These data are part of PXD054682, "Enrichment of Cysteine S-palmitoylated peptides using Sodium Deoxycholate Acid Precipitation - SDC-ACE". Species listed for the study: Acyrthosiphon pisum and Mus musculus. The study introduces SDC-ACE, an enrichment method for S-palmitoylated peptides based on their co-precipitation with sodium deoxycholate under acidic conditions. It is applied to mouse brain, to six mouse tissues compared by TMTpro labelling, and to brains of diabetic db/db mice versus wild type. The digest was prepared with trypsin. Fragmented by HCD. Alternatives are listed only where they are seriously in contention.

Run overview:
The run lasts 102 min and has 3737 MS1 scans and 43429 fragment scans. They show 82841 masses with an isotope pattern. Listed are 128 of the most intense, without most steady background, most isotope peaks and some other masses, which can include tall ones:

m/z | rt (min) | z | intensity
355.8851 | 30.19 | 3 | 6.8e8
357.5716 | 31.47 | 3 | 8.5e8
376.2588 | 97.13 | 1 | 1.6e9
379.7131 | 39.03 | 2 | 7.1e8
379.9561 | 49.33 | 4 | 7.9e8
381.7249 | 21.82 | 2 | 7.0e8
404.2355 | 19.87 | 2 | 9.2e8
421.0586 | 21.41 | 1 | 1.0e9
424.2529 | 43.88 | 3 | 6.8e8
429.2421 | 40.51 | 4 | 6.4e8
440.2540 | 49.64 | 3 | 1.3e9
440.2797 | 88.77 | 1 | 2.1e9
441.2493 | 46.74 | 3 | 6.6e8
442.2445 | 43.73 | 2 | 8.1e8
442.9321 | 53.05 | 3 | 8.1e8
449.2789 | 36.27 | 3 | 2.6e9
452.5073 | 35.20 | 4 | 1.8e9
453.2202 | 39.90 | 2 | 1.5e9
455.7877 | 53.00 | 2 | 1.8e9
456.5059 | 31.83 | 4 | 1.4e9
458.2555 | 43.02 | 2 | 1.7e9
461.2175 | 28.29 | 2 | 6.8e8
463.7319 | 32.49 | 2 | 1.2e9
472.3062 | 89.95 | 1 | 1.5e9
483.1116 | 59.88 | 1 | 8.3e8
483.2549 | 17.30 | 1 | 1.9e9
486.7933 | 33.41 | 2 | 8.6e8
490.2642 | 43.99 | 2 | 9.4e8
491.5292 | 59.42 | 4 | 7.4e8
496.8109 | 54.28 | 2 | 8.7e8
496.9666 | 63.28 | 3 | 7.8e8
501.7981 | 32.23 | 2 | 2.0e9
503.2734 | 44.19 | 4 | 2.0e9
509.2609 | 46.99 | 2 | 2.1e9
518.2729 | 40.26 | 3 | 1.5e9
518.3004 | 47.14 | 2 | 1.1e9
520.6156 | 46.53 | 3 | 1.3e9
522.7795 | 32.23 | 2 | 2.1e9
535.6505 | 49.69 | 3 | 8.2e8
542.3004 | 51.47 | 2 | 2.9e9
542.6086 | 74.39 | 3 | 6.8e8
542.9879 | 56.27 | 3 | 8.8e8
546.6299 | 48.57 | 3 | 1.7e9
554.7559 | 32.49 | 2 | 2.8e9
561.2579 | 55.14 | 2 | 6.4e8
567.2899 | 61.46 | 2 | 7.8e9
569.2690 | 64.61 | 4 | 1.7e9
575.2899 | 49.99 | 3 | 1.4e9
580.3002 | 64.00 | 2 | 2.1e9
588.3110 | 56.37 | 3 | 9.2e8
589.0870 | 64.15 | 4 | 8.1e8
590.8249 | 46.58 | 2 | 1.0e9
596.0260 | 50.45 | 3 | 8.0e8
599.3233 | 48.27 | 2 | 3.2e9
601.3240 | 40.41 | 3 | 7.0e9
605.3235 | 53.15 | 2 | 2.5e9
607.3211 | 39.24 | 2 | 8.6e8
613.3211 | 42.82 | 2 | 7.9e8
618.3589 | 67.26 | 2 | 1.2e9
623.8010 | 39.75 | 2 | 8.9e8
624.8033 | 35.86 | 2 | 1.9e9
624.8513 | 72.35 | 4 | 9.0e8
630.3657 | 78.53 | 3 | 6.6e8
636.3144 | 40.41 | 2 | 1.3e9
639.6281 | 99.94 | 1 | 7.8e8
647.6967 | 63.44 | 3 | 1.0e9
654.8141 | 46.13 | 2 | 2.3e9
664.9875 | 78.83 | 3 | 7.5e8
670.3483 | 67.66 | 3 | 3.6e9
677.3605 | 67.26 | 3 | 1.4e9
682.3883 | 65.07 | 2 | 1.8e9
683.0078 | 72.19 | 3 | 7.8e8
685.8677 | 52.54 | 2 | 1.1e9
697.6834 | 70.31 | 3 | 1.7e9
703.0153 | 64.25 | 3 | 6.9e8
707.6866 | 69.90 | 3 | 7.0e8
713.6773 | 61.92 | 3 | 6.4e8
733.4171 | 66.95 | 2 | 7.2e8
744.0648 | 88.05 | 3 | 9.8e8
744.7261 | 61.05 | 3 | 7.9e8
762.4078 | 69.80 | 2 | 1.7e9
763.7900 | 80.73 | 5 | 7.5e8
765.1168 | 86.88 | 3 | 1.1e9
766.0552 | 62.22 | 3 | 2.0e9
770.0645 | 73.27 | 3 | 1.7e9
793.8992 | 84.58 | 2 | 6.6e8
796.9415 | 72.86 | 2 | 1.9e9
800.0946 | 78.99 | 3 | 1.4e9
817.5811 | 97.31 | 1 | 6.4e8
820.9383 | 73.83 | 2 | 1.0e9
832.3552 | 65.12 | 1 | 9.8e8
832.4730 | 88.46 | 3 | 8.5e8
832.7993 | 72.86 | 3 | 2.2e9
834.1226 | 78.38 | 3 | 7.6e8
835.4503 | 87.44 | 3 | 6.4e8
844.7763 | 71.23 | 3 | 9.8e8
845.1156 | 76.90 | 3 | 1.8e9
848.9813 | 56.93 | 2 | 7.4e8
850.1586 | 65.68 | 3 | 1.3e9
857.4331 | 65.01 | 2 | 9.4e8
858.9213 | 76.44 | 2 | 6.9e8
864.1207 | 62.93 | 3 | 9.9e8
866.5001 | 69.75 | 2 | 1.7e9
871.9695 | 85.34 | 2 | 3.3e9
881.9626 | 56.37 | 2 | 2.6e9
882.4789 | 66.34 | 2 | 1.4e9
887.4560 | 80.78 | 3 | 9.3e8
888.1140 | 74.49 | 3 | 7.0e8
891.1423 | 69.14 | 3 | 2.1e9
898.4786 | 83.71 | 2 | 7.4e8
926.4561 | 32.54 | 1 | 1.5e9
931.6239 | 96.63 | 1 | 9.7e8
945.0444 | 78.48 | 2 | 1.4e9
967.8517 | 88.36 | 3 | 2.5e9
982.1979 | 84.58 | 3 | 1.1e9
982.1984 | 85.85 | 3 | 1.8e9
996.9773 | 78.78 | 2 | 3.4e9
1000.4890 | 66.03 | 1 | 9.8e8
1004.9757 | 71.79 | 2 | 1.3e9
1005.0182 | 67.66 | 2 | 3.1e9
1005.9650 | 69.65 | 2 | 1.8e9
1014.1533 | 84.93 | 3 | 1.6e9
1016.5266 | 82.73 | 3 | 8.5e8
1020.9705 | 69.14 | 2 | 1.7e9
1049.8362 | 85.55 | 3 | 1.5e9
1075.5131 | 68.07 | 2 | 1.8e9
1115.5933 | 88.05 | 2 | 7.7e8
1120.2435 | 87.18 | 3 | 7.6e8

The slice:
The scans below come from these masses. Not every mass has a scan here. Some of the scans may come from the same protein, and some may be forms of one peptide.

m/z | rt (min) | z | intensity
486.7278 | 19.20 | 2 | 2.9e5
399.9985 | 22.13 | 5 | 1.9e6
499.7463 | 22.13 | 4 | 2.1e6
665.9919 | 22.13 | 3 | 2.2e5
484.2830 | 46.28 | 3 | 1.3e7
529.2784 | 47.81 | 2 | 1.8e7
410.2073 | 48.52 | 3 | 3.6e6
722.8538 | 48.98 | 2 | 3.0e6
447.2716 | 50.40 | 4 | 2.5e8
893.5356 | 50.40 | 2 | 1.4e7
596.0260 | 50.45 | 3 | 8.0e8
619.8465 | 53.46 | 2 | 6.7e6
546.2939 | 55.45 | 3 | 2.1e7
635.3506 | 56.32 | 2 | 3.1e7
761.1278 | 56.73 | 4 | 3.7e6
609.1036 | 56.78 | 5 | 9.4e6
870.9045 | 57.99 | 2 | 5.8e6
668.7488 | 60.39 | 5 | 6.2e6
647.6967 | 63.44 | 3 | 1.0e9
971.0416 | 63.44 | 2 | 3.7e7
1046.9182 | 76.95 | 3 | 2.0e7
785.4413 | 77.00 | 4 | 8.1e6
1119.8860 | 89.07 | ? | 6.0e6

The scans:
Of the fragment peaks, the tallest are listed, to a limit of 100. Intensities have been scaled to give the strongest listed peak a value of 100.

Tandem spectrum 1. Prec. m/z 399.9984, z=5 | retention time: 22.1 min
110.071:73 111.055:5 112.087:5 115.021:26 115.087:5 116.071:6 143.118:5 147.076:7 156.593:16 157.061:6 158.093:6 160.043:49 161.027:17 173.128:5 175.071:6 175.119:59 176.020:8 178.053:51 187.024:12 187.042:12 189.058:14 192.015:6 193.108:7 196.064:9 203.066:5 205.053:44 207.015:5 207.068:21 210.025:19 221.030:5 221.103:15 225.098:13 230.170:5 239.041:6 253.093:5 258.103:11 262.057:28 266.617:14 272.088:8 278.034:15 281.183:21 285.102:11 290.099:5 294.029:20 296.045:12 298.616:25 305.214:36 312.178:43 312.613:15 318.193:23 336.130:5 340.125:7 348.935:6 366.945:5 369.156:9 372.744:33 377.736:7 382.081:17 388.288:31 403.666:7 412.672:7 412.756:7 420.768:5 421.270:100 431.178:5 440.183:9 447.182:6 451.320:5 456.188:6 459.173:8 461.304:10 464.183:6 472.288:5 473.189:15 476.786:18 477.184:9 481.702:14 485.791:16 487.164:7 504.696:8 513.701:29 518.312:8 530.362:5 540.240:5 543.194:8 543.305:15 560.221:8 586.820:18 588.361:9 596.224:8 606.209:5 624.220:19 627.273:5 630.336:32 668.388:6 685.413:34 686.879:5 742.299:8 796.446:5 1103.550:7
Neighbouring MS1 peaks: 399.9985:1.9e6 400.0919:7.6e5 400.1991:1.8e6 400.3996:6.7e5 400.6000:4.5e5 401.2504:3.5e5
Candidates:
- M(+15.99)HDSHLSSDEPK(+304.21)HR - 99%
Source protein: Excitatory amino acid transporter 2 (Slc1a2, P43006)
Annotation:
ion	m/z
y4++	421.270
Imm-H	110.071
y1	175.119
y2	312.178
intact tag	305.214
y3++	372.744
y8++	630.336
b9++	513.701
y4+++	281.183
b5	624.220
y7++	586.820
y5-H2O++	476.786
y5++	485.791
y2++	156.593
y6++	543.305
b2-CH4SO	221.103
b5++	312.613
b2	285.102
b6++	369.156
internal HDSH	477.184
a5	596.224
b9-H2O++	504.696
b5-CH4SO	560.221
internal SSD-H2O	272.088
y4-NH3++	412.756
internal HDS	340.125
b7++	412.672
b7-H2O++	403.666
b4	487.164
b8-H2O++	447.182
b8++	456.188
y1-NH3	158.093
b3-CH4SO	336.130
y9++	686.879
Imm-R-NH3	112.087
b5-H2O	606.209
internal SSD	290.099

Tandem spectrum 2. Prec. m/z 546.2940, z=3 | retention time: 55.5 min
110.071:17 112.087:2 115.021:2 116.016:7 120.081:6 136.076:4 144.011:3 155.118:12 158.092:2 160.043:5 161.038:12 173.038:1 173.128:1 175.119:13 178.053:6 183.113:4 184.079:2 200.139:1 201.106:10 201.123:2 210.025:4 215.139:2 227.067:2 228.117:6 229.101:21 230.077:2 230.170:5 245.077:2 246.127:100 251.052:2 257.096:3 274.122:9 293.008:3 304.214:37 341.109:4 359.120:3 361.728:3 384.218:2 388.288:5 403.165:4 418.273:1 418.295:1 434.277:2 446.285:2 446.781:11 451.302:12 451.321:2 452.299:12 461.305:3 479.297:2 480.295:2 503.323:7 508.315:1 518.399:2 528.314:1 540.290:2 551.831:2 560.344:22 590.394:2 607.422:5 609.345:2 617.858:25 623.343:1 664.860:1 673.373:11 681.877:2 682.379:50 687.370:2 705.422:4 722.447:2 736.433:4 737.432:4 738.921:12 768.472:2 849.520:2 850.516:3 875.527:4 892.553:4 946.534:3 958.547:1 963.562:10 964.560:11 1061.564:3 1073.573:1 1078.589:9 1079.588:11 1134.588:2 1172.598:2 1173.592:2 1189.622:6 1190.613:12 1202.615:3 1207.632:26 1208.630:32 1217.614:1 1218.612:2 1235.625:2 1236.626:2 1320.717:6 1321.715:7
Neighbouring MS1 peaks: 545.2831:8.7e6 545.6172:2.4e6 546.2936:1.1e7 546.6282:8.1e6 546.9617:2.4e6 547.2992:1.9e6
Candidates:
- C(+57.02)LEDNLGIDK(+304.21)R - 99%
Source protein: Excitatory amino acid transporter 2 (Slc1a2, P43006)
Annotation:
ion	m/z
a2	246.127
y9++	682.379
y2++	304.214
y8++	617.858
y7++	560.344
y1	175.119
y10++	738.921
y9-H2O++	673.373
y5++	446.781
b2	274.122
y6++	503.323
y2	607.422
y3-NH3	705.422
y5	892.553
b3	403.165
y5-NH3	875.527
internal EDN-H2O	341.109
y3++	361.728
internal EDN	359.120
y7-NH3++	551.831
y8-NH3++	609.345
y1-NH3	158.092
Imm-R-NH3	112.087
internal DN	230.077
internal ED	245.077
precursor-H2O+++	540.290
y3	722.447
internal ED-H2O	227.067
y2-NH3	590.394
y4++	418.273

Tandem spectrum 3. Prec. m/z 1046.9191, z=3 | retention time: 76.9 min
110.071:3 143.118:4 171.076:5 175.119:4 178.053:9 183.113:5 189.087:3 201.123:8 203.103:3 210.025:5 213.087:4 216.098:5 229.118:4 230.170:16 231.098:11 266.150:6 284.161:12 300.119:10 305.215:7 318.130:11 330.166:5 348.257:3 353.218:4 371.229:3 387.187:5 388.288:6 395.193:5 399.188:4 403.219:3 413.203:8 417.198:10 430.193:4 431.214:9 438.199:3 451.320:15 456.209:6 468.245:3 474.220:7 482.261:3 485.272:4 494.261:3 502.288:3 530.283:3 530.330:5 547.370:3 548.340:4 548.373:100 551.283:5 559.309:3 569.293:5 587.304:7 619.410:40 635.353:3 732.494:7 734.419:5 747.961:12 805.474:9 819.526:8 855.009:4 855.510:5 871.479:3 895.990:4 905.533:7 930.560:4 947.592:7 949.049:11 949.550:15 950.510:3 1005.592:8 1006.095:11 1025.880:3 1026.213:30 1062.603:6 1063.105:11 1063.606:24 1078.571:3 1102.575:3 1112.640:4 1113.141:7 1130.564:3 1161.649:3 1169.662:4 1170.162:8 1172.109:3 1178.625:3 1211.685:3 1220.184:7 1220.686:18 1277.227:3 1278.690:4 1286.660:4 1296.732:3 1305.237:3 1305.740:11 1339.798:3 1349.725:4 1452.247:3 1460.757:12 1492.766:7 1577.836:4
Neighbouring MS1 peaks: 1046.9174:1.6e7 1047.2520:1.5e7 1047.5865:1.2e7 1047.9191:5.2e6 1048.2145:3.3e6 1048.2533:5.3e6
Candidates:
- ISTEVGITNVDLSTVDK(+304.21)DQSIAPK(+304.21) - 99%
Source protein: Dolichyl-diphosphooligosaccharide--protein glycosyltransferase subunit 2 (Rpn2, Q9DBG6)
Annotation:
ion	m/z
y2	548.373
y3	619.410
y14++ iso1	1063.606
y17++ iso1	1220.686
y12++ iso1	949.550
y1	451.320
b3-H2O	284.161
y8++	747.961
y13++ iso1	1006.095
y12++	949.049
internal STE	318.130
y14++	1063.105
internal TE	231.098
internal STE-H2O	300.119
internal STEV	417.198
b4	431.214
y9++	805.474
y5	819.526
b4-H2O	413.203
b2	201.123
y13++	1005.592
y16++ iso1	1170.162
y17++	1220.184
b6	587.304
y15++ iso1	1113.141
y4	732.494
y6	947.592
intact tag	305.215
y11++	905.533
y7	1062.603
internal TN	216.098
b6-H2O	569.293
internal TEV	330.166
b2-H2O	183.113
y10++ iso1	855.510
internal ST-H2O	171.076
internal TEVG	387.187
y16++	1169.662
y6-NH3	930.560
internal TE-H2O	213.087
internal EV	229.118
y10++	855.009
internal DK(+304.21)	548.340
y15++	1112.640
internal TNVD	430.193
a6	559.309
a4	403.219
y19++	1305.237
internal ST	189.087
a5	502.288
internal TE-CO	203.103
b5	530.283
internal VGIT	371.229
y19-NH3++	1296.732

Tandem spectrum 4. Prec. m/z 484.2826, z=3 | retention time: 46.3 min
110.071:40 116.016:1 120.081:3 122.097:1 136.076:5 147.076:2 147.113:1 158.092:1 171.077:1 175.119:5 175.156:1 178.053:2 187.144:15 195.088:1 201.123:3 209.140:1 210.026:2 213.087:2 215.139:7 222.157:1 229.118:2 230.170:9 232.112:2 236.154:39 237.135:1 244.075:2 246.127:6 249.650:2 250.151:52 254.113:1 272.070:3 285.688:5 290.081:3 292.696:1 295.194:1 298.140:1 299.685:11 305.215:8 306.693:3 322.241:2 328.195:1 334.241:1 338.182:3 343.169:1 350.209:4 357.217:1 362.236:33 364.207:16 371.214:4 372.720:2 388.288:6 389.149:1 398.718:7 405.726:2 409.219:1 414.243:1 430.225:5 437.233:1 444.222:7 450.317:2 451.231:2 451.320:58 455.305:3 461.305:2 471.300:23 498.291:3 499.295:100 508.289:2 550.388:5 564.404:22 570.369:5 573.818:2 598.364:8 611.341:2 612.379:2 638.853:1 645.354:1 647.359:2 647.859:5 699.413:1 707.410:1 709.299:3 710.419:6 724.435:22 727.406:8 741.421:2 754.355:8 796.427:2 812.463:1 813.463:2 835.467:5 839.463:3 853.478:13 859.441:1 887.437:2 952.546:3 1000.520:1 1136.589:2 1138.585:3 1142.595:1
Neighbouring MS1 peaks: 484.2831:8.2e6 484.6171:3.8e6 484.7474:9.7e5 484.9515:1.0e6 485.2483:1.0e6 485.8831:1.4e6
Candidates:
- (+304.21)-GHVEC(+57.02)LK(+304.21) - 98%
Source protein: Ankycorbin (Rai14, Q9EP71)
Annotation:
ion	m/z
b2	499.295
y1	451.320
b2++	250.151
Imm-H	110.071
b1	362.236
a2	471.300
y2	564.404
y3	724.435
b4++	364.207
y4	853.478
b3++	299.685
b4	727.406
b3	598.364
intact tag	305.215
b5++	444.222
a3	570.369
y4-H2O	835.467
internal VE-CO	201.123
internal EC(+57.02)-H2O	272.070
internal EC(+57.02)	290.081
y5	952.546
b5	887.437
internal VE	229.118
a4	699.413
internal HV-CO	209.140
a1	334.241
y3-NH3	707.410
a5	859.441
internal VEC(+57.02)	389.149
internal HV	237.135
b6	1000.520

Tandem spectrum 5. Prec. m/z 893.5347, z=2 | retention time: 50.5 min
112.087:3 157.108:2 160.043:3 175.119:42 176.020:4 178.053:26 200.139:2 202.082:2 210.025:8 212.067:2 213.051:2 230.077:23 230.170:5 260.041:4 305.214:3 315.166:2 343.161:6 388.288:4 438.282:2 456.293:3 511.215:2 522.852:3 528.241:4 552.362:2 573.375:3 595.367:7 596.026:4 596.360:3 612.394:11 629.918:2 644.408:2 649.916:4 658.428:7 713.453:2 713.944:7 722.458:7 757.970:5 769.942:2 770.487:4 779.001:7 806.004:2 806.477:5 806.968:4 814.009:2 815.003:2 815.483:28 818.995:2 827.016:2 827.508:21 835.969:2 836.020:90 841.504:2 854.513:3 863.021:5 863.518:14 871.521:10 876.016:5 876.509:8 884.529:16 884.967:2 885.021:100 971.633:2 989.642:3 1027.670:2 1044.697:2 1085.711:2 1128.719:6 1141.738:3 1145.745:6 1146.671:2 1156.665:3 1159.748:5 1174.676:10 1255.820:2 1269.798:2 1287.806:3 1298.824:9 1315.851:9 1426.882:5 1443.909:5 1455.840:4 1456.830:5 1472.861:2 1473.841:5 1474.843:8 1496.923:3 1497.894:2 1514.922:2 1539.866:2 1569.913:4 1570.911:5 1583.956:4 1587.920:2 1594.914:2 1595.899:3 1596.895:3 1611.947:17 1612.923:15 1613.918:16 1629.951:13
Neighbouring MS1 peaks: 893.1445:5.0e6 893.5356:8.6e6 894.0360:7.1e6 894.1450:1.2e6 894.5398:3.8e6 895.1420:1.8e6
Candidates:
- DNIQGITK(+304.21)PAIRR - 99%
Source protein: Histone H4 (H4c1, P62806)
Annotation:
ion	m/z
precursor-NH3++	885.021
y12++	836.020
y1	175.119
b2	230.077
y12-NH3++	827.508
b12	1611.947
precursor-H2O++	884.529
y5	612.394
b8	1174.676
y9	1315.851
y9-NH3	1298.824
y9++	658.428
y10++	722.458
y5-NH3	595.367
y10-NH3++	713.944
y11++	779.001
y7-NH3	1128.719
b3	343.161
y7	1145.745
b12++	806.477
y10	1443.909
b11 iso1	1456.830
y10-NH3	1426.882
b5	528.241
b11	1455.840
y9-NH3++	649.916
y11-NH3++	770.487
a12	1583.956
Imm-R-NH3	112.087
b8-H2O	1156.665
y7++	573.375
y6++	522.852
intact tag	305.214
y12-H2O++	827.016
y8++	629.918
b5-NH3	511.215
y6	1044.697
y6-NH3	1027.670
b12-NH3	1594.914
a3	315.166
b2-H2O	212.067
y1-H2O	157.108
b2-NH3	213.051
y10-H2O++	713.453
a2	202.082
internal PAIR	438.282

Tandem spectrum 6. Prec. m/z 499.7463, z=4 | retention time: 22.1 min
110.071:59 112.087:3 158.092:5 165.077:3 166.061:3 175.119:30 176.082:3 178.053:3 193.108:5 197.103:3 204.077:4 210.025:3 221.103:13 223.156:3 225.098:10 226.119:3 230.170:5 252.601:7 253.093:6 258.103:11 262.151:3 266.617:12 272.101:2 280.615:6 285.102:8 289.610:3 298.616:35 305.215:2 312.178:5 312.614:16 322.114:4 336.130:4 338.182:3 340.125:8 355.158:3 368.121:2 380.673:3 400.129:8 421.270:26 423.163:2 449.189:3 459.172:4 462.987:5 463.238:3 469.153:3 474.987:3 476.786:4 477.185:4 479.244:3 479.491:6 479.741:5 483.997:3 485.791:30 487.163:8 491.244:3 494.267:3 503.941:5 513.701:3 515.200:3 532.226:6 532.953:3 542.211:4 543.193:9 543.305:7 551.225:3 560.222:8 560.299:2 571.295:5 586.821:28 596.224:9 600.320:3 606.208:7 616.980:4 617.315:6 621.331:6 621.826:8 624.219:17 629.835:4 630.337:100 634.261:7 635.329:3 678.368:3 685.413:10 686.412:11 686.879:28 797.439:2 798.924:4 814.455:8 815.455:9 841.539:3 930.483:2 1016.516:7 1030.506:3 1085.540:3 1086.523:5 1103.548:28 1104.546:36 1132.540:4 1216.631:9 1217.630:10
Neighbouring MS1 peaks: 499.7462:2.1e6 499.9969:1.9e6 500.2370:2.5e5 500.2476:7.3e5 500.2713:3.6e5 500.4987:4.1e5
The same neutral mass as scan 1, in a different charge state and at about the same time. The peaks in common include that scan's y1, y2, y4++, y5++, y6++, y7++, y8++ and y9++.
Candidates:
- M(+15.99)HDSHLSSDEPK(+304.21)HR - 99%
Source protein: Excitatory amino acid transporter 2 (Slc1a2, P43006)
Annotation:
ion	m/z
y8++	630.337
Imm-H	110.071
y5++	485.791
y1	175.119
y7++	586.821
y9++	686.879
y4++	421.270
b5	624.219
b5++	312.614
b2-CH4SO	221.103
internal SH	225.098
a5	596.224
internal HDS	340.125
b3	400.129
b4	487.163
b2	285.102
y8-NH3++	621.826
b5-CH4SO	560.222
y6++	543.305
b5-H2O	606.208
y13+++ iso1	617.315
y8-H2O++	621.331
internal HD	253.093
y12+++	571.295
y13++++	462.987
y2	312.178
y10+++	503.941
y1-NH3	158.092
y5-H2O++	476.786
y11++	798.924
b3-CH4SO	336.130
internal HDSH	477.185
internal HDS-H2O	322.114
y13+++	616.980
y13++++ iso1	463.238
Imm-R-NH3	112.087
y4	841.539
internal SH-CO	197.103
y11+++	532.953
internal SHL	338.182
y9-NH3++	678.368
b4-H2O	469.153
b9++	513.701
intact tag	305.215
b4-CH4SO	423.163

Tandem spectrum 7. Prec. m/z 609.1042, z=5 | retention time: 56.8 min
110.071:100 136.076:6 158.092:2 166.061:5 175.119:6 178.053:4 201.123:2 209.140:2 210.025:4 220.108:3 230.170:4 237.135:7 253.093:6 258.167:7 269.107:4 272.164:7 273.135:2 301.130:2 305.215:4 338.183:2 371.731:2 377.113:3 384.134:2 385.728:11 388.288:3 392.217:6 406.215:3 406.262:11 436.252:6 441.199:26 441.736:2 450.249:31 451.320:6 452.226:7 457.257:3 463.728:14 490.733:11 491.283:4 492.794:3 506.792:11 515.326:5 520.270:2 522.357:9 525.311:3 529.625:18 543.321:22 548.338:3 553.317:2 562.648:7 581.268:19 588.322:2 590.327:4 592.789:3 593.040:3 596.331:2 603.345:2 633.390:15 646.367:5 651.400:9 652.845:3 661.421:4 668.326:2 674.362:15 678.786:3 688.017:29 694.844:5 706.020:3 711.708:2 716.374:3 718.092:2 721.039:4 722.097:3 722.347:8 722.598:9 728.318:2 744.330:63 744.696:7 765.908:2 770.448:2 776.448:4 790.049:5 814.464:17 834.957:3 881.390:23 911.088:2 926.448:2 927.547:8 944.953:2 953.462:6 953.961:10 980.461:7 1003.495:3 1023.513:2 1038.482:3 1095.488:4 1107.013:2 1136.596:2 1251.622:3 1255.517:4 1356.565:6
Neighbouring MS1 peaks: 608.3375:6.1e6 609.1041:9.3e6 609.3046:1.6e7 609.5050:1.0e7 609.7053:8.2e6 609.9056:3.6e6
Candidates:
- (+304.21)-THMHDLK(+304.21)DVTC(+57.02)DVHYENYR - 99%
Source protein: Septin-5 (Septin5, Q9Z2Q6)
Annotation:
ion	m/z
Imm-H	110.071
y5	744.330
b12+++	688.017
y6++	441.199
y6	881.390
b2	543.321
y4	581.268
b8+++	529.625
b3	674.362
b5++	463.728
y7++	490.733
b1	406.262
b9+++	562.648
internal VH	237.135
b2++	272.164
y7	980.461
y3	452.226
Imm-Y	136.076
y1	175.119
y10	1356.565
internal HD	253.093
a3	646.367
y16+++	790.049
a2	515.326
internal DLK(+304.21)D	776.448
b7+++	491.283
y9	1255.517
y8	1095.488
b13+++	721.039
internal DLK(+304.21)	661.421
internal HM	269.107
intact tag	305.215
b4++	406.215
y10++	678.786
b2-H2O	525.311
b9-NH3++	834.957
y14+++	706.020
internal TC(+57.02)D	377.113
internal K(+304.21)D	548.338
internal VH-CO	209.140
y13+++	668.326
internal HY	301.130
internal VT	201.123
internal HY-CO	273.135
b6++	520.270
b5	926.448
internal MHD	384.134
y11++	728.318
y1-NH3	158.092
b10+++	596.331
y2	338.183
Probable second peptide in the scan: (+304.21)-TLNHEIYEAK(+304.21) [z=3] - y1 451.320, y2 522.357, b3 633.390, y3 651.400, b4 770.448, y4 814.464, y5 927.547

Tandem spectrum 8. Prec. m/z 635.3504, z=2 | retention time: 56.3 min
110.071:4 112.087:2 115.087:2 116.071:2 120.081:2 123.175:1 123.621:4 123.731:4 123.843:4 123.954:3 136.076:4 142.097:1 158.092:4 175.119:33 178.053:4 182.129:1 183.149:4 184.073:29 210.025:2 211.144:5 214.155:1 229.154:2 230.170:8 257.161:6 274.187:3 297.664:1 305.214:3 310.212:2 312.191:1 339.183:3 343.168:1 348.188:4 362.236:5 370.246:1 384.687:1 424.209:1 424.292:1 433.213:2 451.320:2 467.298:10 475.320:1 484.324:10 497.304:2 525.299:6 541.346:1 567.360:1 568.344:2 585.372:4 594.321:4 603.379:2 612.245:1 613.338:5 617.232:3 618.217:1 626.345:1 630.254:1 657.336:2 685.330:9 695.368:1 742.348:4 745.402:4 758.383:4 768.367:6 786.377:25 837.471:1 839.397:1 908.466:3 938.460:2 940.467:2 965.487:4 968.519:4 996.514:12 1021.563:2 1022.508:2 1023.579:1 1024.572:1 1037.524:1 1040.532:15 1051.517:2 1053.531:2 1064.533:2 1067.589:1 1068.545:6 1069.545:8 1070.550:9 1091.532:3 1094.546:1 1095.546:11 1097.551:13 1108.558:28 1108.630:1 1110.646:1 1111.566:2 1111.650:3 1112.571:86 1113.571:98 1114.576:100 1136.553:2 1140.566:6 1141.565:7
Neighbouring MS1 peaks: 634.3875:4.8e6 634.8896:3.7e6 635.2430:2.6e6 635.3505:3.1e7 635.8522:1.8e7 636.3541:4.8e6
Candidates:
- (+304.21)-GYC(+57.02)TPLVR - 99%
Source protein: Inositol hexakisphosphate and diphosphoinositol-pentakisphosphate kinase 2 (Ppip5k2, Q6ZQB6)
Annotation:
ion	m/z
y1	175.119
b4	786.377
b6	996.514
y4	484.324
y4-NH3	467.298
b3	685.330
b4-H2O	768.367
y2-NH3	257.161
b2	525.299
b1	362.236
a6	968.519
a4	758.383
y5	585.372
Imm-Y	136.076
y1-NH3	158.092
y6	745.402
intact tag	305.214
y7	908.466
y2	274.187
internal PLV	310.212
Imm-R-NH3	112.087
a3	657.336
a2	497.304
y5-NH3	568.344
y5-H2O	567.360
precursor-H2O++	626.345
y3-NH3	370.246
internal TPL	312.191

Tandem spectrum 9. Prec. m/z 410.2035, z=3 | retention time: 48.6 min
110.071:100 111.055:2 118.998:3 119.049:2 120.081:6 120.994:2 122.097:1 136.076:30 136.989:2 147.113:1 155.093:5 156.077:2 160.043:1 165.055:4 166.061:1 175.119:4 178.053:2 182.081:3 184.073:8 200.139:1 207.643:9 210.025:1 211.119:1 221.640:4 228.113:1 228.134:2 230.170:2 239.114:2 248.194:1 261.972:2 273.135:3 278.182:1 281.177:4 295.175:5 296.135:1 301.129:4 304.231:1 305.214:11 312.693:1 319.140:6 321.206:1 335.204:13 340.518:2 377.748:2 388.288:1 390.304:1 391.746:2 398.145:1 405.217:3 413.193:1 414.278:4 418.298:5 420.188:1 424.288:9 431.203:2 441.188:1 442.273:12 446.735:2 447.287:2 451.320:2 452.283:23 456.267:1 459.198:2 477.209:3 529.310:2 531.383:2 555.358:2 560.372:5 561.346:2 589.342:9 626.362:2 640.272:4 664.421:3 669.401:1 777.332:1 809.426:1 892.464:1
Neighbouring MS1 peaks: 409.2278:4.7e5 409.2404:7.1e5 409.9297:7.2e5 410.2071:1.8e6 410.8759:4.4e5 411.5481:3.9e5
Candidates:
- (+304.21)-FHYGTHY - 90%
Source protein: Lipopolysaccharide-responsive and beige-like anchor protein (Lrba, Q9ESE1) (or a close relative)
Annotation:
ion	m/z
Imm-H	110.071
Imm-Y	136.076
b1	452.283
intact tag	305.214
b2	589.342
a1	424.288
y2	319.140
Imm-F	120.081
b2++	295.175
y2-H2O	301.129
y5	640.272
y4	477.209
y1	182.081
b4++	405.217
a2	561.346
b5-H2O++	446.735
y4-H2O	459.198
internal TH	239.114
internal TH-CO	211.119
y6	777.332
internal GTH	296.135
y3	420.188
b4	809.426
b5-H2O	892.464

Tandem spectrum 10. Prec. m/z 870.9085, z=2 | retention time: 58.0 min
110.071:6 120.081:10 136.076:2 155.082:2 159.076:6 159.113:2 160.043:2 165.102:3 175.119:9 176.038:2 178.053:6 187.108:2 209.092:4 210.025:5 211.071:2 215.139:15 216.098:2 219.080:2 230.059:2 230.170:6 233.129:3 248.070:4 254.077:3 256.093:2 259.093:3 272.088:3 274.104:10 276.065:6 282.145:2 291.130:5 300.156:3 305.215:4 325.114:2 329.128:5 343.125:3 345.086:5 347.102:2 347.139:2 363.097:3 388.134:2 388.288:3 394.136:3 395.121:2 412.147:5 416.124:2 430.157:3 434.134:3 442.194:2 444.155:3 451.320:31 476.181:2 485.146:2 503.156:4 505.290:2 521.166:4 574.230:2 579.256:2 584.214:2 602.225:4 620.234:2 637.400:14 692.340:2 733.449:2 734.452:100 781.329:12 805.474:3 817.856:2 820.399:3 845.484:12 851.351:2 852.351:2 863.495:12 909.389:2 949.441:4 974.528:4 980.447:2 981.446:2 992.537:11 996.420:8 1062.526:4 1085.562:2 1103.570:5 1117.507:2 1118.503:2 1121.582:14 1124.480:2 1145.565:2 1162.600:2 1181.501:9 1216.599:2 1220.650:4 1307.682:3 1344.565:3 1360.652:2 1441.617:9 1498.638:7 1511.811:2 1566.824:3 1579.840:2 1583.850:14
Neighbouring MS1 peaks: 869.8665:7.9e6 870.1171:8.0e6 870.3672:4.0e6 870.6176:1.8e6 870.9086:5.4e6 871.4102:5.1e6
Candidates:
- SADC(+57.02)SVEEEPWK(+304.21) - 99%
Source protein: Excitatory amino acid transporter 2 (Slc1a2, P43006)
Annotation:
ion	m/z
y3	734.452
y1	451.320
y6	1121.582
y2	637.400
y4-H2O	845.484
y4	863.495
y5	992.537
b3	274.104
b2	159.076
internal DC(+57.02)	276.065
y6-H2O	1103.570
internal C(+57.02)SV-H2O	329.128
internal DC(+57.02)S-H2O	345.086
intact tag	305.215
b5-H2O	503.156
y5-H2O	974.528
y7	1220.650
b6-H2O	602.225
b5	521.166
internal C(+57.02)S	248.070
b4	434.134
y8	1307.682
internal EE	259.093
internal DC(+57.02)S	363.097
internal ADC(+57.02)	347.102
internal C(+57.02)SVE	476.181
b3-H2O	256.093
internal C(+57.02)SV	347.139
b4-H2O	416.124
internal SV-CO	159.113
internal SV	187.108
internal EEE	388.134
internal C(+57.02)S-H2O	230.059
b6	620.234

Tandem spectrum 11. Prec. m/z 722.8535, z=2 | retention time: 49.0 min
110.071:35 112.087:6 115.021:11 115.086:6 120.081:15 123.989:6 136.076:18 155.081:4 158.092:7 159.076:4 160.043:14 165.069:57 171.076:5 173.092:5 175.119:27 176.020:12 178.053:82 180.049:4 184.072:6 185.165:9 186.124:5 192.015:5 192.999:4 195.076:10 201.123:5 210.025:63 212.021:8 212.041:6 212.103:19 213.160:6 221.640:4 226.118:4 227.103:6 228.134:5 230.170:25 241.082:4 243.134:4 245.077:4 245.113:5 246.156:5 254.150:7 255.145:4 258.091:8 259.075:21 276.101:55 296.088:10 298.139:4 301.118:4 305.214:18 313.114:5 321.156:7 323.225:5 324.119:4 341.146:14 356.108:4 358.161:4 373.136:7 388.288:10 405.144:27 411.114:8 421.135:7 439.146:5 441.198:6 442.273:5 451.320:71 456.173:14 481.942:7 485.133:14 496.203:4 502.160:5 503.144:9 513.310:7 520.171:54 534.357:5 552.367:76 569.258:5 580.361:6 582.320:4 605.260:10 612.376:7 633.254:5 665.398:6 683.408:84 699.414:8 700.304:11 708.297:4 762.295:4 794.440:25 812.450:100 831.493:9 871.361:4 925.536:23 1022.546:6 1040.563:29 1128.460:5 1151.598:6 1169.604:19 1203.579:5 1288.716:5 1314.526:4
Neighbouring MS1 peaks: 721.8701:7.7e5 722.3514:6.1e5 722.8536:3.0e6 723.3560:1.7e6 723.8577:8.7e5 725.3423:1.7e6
Candidates:
- M(+15.99)QEDIEMTK(+304.21) - 99%
Source protein: Excitatory amino acid transporter 2 (Slc1a2, P43006)
Annotation:
ion	m/z
y4	812.450
y3	683.408
y2	552.367
y1	451.320
b2	276.101
b4	520.171
y6	1040.563
b3	405.144
y4-H2O	794.440
y5	925.536
b2-NH3	259.075
b2-CH4SO	212.103
y7	1169.604
intact tag	305.214
b4-CH4SO	456.173
b3-CH4SO	341.146
a5	605.260
b4-NH3	503.144
b2-H2O	258.091
internal QED	373.136
y6-H2O	1022.546
y7-H2O	1151.598
y3-H2O	665.398
y2-H2O	534.357
b4-H2O	502.160
b5	633.254
b5-CH4SO	569.258
internal ED	245.077
internal IE	243.134
internal EDI	358.161
b6	762.295

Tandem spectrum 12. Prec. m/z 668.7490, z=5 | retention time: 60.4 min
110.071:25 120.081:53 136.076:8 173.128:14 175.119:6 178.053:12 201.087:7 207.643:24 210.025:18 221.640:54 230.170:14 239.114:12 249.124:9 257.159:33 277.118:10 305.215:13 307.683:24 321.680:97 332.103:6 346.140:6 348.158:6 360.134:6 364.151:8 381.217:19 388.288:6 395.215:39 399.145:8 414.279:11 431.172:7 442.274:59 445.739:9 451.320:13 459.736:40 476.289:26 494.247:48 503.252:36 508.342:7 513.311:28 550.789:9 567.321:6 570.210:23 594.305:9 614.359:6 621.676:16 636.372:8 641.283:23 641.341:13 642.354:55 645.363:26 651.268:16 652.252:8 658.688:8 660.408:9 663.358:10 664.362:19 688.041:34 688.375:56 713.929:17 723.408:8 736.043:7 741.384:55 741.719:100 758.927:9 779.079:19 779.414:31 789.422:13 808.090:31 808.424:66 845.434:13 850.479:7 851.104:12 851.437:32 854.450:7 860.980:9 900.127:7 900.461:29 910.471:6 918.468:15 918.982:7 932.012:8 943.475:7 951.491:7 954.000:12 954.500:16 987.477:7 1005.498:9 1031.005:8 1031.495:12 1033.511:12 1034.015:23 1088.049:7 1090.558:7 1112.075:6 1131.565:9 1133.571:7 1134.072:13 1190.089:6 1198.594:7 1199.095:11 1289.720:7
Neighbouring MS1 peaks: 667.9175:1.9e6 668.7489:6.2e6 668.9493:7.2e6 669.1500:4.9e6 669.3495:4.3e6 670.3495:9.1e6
Candidates:
- (+304.21)-HAEFESLC(+57.02)AQYSADK(+304.21)REEEK(+304.21) - 99%
Source protein: Lipopolysaccharide-responsive and beige-like anchor protein (Lrba, Q9ESE1)
Annotation:
ion	m/z
y13+++ iso1	741.719
b3++	321.680
y15+++ iso1	808.424
b1	442.274
y12+++ iso1	688.375
b3	642.354
y13+++	741.384
b1++	221.640
Imm-F	120.081
b6-H2O++	494.247
b5++	459.736
b4++	395.215
b6++	503.252
y12+++	688.041
b2++	257.159
y16+++ iso1	851.437
y15+++	808.090
y14+++ iso1	779.414
b5-H2O	900.461
b2	513.311
y6+++	476.289
Imm-H	110.071
y14+++	779.079
y11+++	664.362
y6++	713.929
y10+++	621.676
b5	918.468
y1	451.320
intact tag	305.215
b4	789.422
y16+++	851.104
a1	414.279
internal EF	277.118
b6	1005.498
b7-H2O++	550.789
internal EF-CO	249.124
Imm-Y	136.076
y10++	932.012
internal FES	364.151
y17+++	900.127
y9++	850.479
b6-H2O	987.477
internal AE	201.087
internal C(+57.02)AQ	360.134
y9+++	567.321
internal FES-H2O	346.140
a3	614.359
internal AEF	348.158

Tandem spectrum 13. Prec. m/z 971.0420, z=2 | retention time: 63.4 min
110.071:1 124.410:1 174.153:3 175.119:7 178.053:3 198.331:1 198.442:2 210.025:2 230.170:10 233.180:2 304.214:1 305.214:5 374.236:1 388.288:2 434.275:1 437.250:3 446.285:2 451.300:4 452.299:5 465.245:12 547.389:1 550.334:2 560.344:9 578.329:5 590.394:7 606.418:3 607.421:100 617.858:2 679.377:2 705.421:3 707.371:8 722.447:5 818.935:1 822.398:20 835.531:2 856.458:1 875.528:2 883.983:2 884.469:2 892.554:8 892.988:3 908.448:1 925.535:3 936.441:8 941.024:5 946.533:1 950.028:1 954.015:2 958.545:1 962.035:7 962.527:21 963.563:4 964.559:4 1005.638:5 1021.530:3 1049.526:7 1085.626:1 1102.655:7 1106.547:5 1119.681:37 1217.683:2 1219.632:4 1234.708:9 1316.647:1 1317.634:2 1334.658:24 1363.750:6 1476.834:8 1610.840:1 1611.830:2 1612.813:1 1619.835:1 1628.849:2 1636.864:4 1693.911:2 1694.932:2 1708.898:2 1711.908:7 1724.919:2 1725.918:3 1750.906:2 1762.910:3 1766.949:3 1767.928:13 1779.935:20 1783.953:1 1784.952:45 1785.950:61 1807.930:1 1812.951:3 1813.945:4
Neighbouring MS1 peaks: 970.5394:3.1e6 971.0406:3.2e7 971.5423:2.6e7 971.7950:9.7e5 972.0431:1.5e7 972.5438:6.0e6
Relative to scan 2, the neutral mass is about 304.21 Da heavier. Recurring here: scan 2's y1, y2, y3, y5, y7++ and y8++. Shifted by that mass: scan 2's b2 to 578.329, b3 to 707.371.
Candidates:
- (+304.21)-C(+57.02)LEDNLGIDK(+304.21)R - 99%
Source protein: Excitatory amino acid transporter 2 (Slc1a2, P43006)
Annotation:
ion	m/z
y2	607.421
y7	1119.681
b9	1334.658
precursor-NH3++	962.527
b4	822.398
b1	465.245
y8	1234.708
y7++	560.344
y5	892.554
y10	1476.834
b3	707.371
b5	936.441
y2-NH3	590.394
y1	175.119
precursor-H2O++	962.035
b6	1049.526
y7-NH3	1102.655
y9	1363.750
y6	1005.638
b2	578.329
intact tag	305.214
b7	1106.547
y3	722.447
b8	1219.632
y3-NH3	705.421
a1	437.250
b10	1766.949
a6	1021.530
a2	550.334
y5-NH3	875.528
y8-NH3	1217.683
b9-NH3	1317.634
y4	835.531
b10++	883.983
y8++	617.858
a3	679.377
b9-H2O	1316.647
a5	908.448

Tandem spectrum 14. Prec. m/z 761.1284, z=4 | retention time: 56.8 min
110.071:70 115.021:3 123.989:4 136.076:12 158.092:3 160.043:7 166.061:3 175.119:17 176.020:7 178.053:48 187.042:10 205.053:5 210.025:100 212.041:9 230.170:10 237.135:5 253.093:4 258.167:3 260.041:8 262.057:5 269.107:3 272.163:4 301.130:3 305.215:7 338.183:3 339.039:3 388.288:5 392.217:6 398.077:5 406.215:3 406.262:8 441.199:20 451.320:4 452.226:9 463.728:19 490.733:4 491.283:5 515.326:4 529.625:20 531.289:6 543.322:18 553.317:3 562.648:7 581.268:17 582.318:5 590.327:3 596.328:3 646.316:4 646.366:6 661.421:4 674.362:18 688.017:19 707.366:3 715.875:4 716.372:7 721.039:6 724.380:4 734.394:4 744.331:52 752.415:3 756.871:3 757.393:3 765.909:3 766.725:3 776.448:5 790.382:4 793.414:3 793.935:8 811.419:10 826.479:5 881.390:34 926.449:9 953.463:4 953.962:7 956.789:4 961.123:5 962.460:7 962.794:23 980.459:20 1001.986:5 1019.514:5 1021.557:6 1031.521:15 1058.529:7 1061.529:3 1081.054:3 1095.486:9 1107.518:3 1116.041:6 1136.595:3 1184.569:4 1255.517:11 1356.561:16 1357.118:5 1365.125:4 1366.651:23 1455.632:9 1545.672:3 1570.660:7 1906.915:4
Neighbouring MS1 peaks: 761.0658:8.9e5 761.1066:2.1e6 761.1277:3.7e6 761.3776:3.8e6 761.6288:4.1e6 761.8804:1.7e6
Same neutral mass as scan 7, at another charge and at about the same time. The peaks in common include scan 7's y5, y6, y6++, y7, y7++, y8, y9 and y10.
Candidates:
- (+304.21)-THMHDLK(+304.21)DVTC(+57.02)DVHYENYR - 99%
Source protein: Septin-5 (Septin5, Q9Z2Q6)
Annotation:
ion	m/z
Imm-H	110.071
y5	744.331
y6	881.390
y6++	441.199
y7	980.459
b8+++	529.625
b5++	463.728
b12+++	688.017
b3	674.362
b2	543.322
y4	581.268
y1	175.119
y10	1356.561
b12++	1031.521
Imm-Y	136.076
y9	1255.517
b4	811.419
b5	926.449
y3	452.226
y11	1455.632
y8	1095.486
b1	406.262
b8++	793.935
intact tag	305.215
b9+++	562.648
y12	1570.660
y14++	1058.529
b13+++	721.039
y15++	1116.041
a3	646.366
y13++	1001.986
internal VH	237.135
internal DLK(+304.21)D	776.448
b7+++	491.283
y7++	490.733
y16++	1184.569
a2	515.326
b2++	272.163
internal DLK(+304.21)	661.421
internal HD	253.093
b13++	1081.054
y2	338.183
b4++	406.215
internal HM	269.107
b10+++	596.328
precursor-NH3++++	756.871
internal HY	301.130
b4-H2O	793.414
y1-NH3	158.092
y15-NH3++	1107.518
b14+++	766.725

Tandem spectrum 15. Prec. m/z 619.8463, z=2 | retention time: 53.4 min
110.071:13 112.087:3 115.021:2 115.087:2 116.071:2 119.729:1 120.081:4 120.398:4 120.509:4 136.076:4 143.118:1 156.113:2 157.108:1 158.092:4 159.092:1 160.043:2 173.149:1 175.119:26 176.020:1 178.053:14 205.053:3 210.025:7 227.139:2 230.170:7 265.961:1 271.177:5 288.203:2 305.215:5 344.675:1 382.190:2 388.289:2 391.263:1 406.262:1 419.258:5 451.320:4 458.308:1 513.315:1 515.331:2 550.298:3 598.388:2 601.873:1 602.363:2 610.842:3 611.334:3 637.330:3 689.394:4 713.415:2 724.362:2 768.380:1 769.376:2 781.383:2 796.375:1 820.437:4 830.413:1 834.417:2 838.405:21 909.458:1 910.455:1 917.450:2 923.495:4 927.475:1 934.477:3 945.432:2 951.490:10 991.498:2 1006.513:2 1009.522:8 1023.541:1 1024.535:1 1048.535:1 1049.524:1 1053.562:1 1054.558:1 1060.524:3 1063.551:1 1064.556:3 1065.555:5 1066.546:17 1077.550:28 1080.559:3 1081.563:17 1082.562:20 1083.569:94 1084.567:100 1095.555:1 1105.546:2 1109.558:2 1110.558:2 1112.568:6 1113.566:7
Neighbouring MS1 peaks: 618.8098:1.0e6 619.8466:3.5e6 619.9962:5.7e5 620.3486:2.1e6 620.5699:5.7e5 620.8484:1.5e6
Candidates:
- (+304.21)-NMSSGGILR - 99%
Source protein: Lipopolysaccharide-responsive and beige-like anchor protein (Lrba, Q9ESE1)
Annotation:
ion	m/z
y1	175.119
b6	838.405
b7	951.490
b1	419.258
intact tag	305.215
y2-NH3	271.177
y8	820.437
a7	923.495
y1-NH3	158.092
y7	689.394
precursor-NH3++	611.334
b3	637.330
b2	550.298
Imm-R-NH3	112.087
precursor-H2O++	610.842
b5	781.383
y5	515.331
y2	288.203
y6	602.363
b4	724.362
y4	458.308
y1-H2O	157.108
a1	391.263

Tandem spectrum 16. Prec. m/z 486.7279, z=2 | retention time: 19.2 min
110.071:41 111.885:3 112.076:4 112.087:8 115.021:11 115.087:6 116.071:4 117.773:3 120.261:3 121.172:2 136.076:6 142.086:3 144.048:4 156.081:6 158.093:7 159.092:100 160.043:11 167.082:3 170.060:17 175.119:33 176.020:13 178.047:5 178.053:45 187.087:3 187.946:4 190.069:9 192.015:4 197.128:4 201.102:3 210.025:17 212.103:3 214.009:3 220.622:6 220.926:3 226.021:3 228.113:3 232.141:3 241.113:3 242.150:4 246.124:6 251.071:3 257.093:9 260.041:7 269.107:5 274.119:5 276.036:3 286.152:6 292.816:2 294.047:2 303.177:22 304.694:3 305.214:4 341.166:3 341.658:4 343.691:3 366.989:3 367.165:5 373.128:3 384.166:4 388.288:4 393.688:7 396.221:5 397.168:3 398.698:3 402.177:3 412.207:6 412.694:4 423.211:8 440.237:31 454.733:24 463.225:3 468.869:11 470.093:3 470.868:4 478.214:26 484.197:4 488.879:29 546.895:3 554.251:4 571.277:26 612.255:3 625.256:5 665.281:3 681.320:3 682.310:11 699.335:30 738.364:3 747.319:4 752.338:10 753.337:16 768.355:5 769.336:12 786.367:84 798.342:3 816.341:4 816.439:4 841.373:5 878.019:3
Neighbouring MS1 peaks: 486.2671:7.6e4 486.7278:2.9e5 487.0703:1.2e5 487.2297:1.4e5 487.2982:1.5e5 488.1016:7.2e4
Candidates:
- WSQMHQR - 99%
Source protein: Lipopolysaccharide-responsive and beige-like anchor protein (Lrba, Q9ESE1)
Annotation:
ion	m/z
Imm-W	159.092
y6	786.367
Imm-H	110.071
y1	175.119
y3	440.237
y5	699.335
y4	571.277
precursor-NH3++	478.214
y2	303.177
y6-NH3	769.336
y5-NH3	682.310
Imm-R-NH3	112.087
y3-NH3	423.211
y6++	393.688
y1-NH3	158.093
a2	246.124
y2-NH3	286.152
internal MH	269.107
y6-H2O	768.355
b2	274.119
b3-H2O	384.166
internal SQMH	484.197
y4-NH3	554.251
y5-NH3++	341.658
internal QMH	397.168
internal MH-CO	241.113
b6	798.342
b3	402.177

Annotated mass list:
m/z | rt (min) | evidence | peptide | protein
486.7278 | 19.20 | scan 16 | WSQMHQR | Lrba
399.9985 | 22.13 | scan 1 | M(+15.99)HDSHLSSDEPK(+304.21)HR | Slc1a2
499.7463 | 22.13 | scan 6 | M(+15.99)HDSHLSSDEPK(+304.21)HR | Slc1a2
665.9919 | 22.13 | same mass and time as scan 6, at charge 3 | M(+15.99)HDSHLSSDEPK(+304.21)HR | Slc1a2
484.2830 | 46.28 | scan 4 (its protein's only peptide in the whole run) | (+304.21)-GHVEC(+57.02)LK(+304.21) | Rai14 (rests on one peptide)
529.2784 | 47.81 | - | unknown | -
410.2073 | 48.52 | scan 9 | (+304.21)-FHYGTHY | Lrba (or a close relative)
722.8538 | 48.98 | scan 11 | M(+15.99)QEDIEMTK(+304.21) | Slc1a2
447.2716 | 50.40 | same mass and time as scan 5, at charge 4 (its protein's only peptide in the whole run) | DNIQGITK(+304.21)PAIRR | H4c1 (rests on one peptide)
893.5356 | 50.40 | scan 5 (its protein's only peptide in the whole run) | DNIQGITK(+304.21)PAIRR | H4c1 (rests on one peptide)
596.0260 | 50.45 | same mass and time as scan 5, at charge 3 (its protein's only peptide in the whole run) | DNIQGITK(+304.21)PAIRR | H4c1 (rests on one peptide)
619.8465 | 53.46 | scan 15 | (+304.21)-NMSSGGILR | Lrba
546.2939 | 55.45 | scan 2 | C(+57.02)LEDNLGIDK(+304.21)R | Slc1a2
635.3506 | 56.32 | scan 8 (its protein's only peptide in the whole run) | (+304.21)-GYC(+57.02)TPLVR | Ppip5k2 (rests on one peptide)
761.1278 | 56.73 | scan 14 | (+304.21)-THMHDLK(+304.21)DVTC(+57.02)DVHYENYR | Septin5
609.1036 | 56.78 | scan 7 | (+304.21)-THMHDLK(+304.21)DVTC(+57.02)DVHYENYR | Septin5
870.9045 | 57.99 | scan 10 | SADC(+57.02)SVEEEPWK(+304.21) | Slc1a2
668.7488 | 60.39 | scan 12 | (+304.21)-HAEFESLC(+57.02)AQYSADK(+304.21)REEEK(+304.21) | Lrba
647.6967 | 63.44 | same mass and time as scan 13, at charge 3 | (+304.21)-C(+57.02)LEDNLGIDK(+304.21)R | Slc1a2
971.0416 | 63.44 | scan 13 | (+304.21)-C(+57.02)LEDNLGIDK(+304.21)R | Slc1a2
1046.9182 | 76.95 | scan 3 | ISTEVGITNVDLSTVDK(+304.21)DQSIAPK(+304.21) | Rpn2
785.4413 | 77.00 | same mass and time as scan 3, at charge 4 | ISTEVGITNVDLSTVDK(+304.21)DQSIAPK(+304.21) | Rpn2
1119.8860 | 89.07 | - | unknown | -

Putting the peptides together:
- Scans 1, 2, 6, 10, 11 and 13: 4 peptides of Excitatory amino acid transporter 2 (Slc1a2, P43006). These scans cover residues 18-31, 373-383, 509-517 and 558-569 of its 572 residues.
- Scans 9, 12, 15 and 16: 4 peptides of Lipopolysaccharide-responsive and beige-like anchor protein (Lrba, Q9ESE1). These scans cover residues 1308-1314, 1430-1438, 1918-1937 and 2292-2298 of its 2856 residues. 1 of the peptides could also come from a close relative.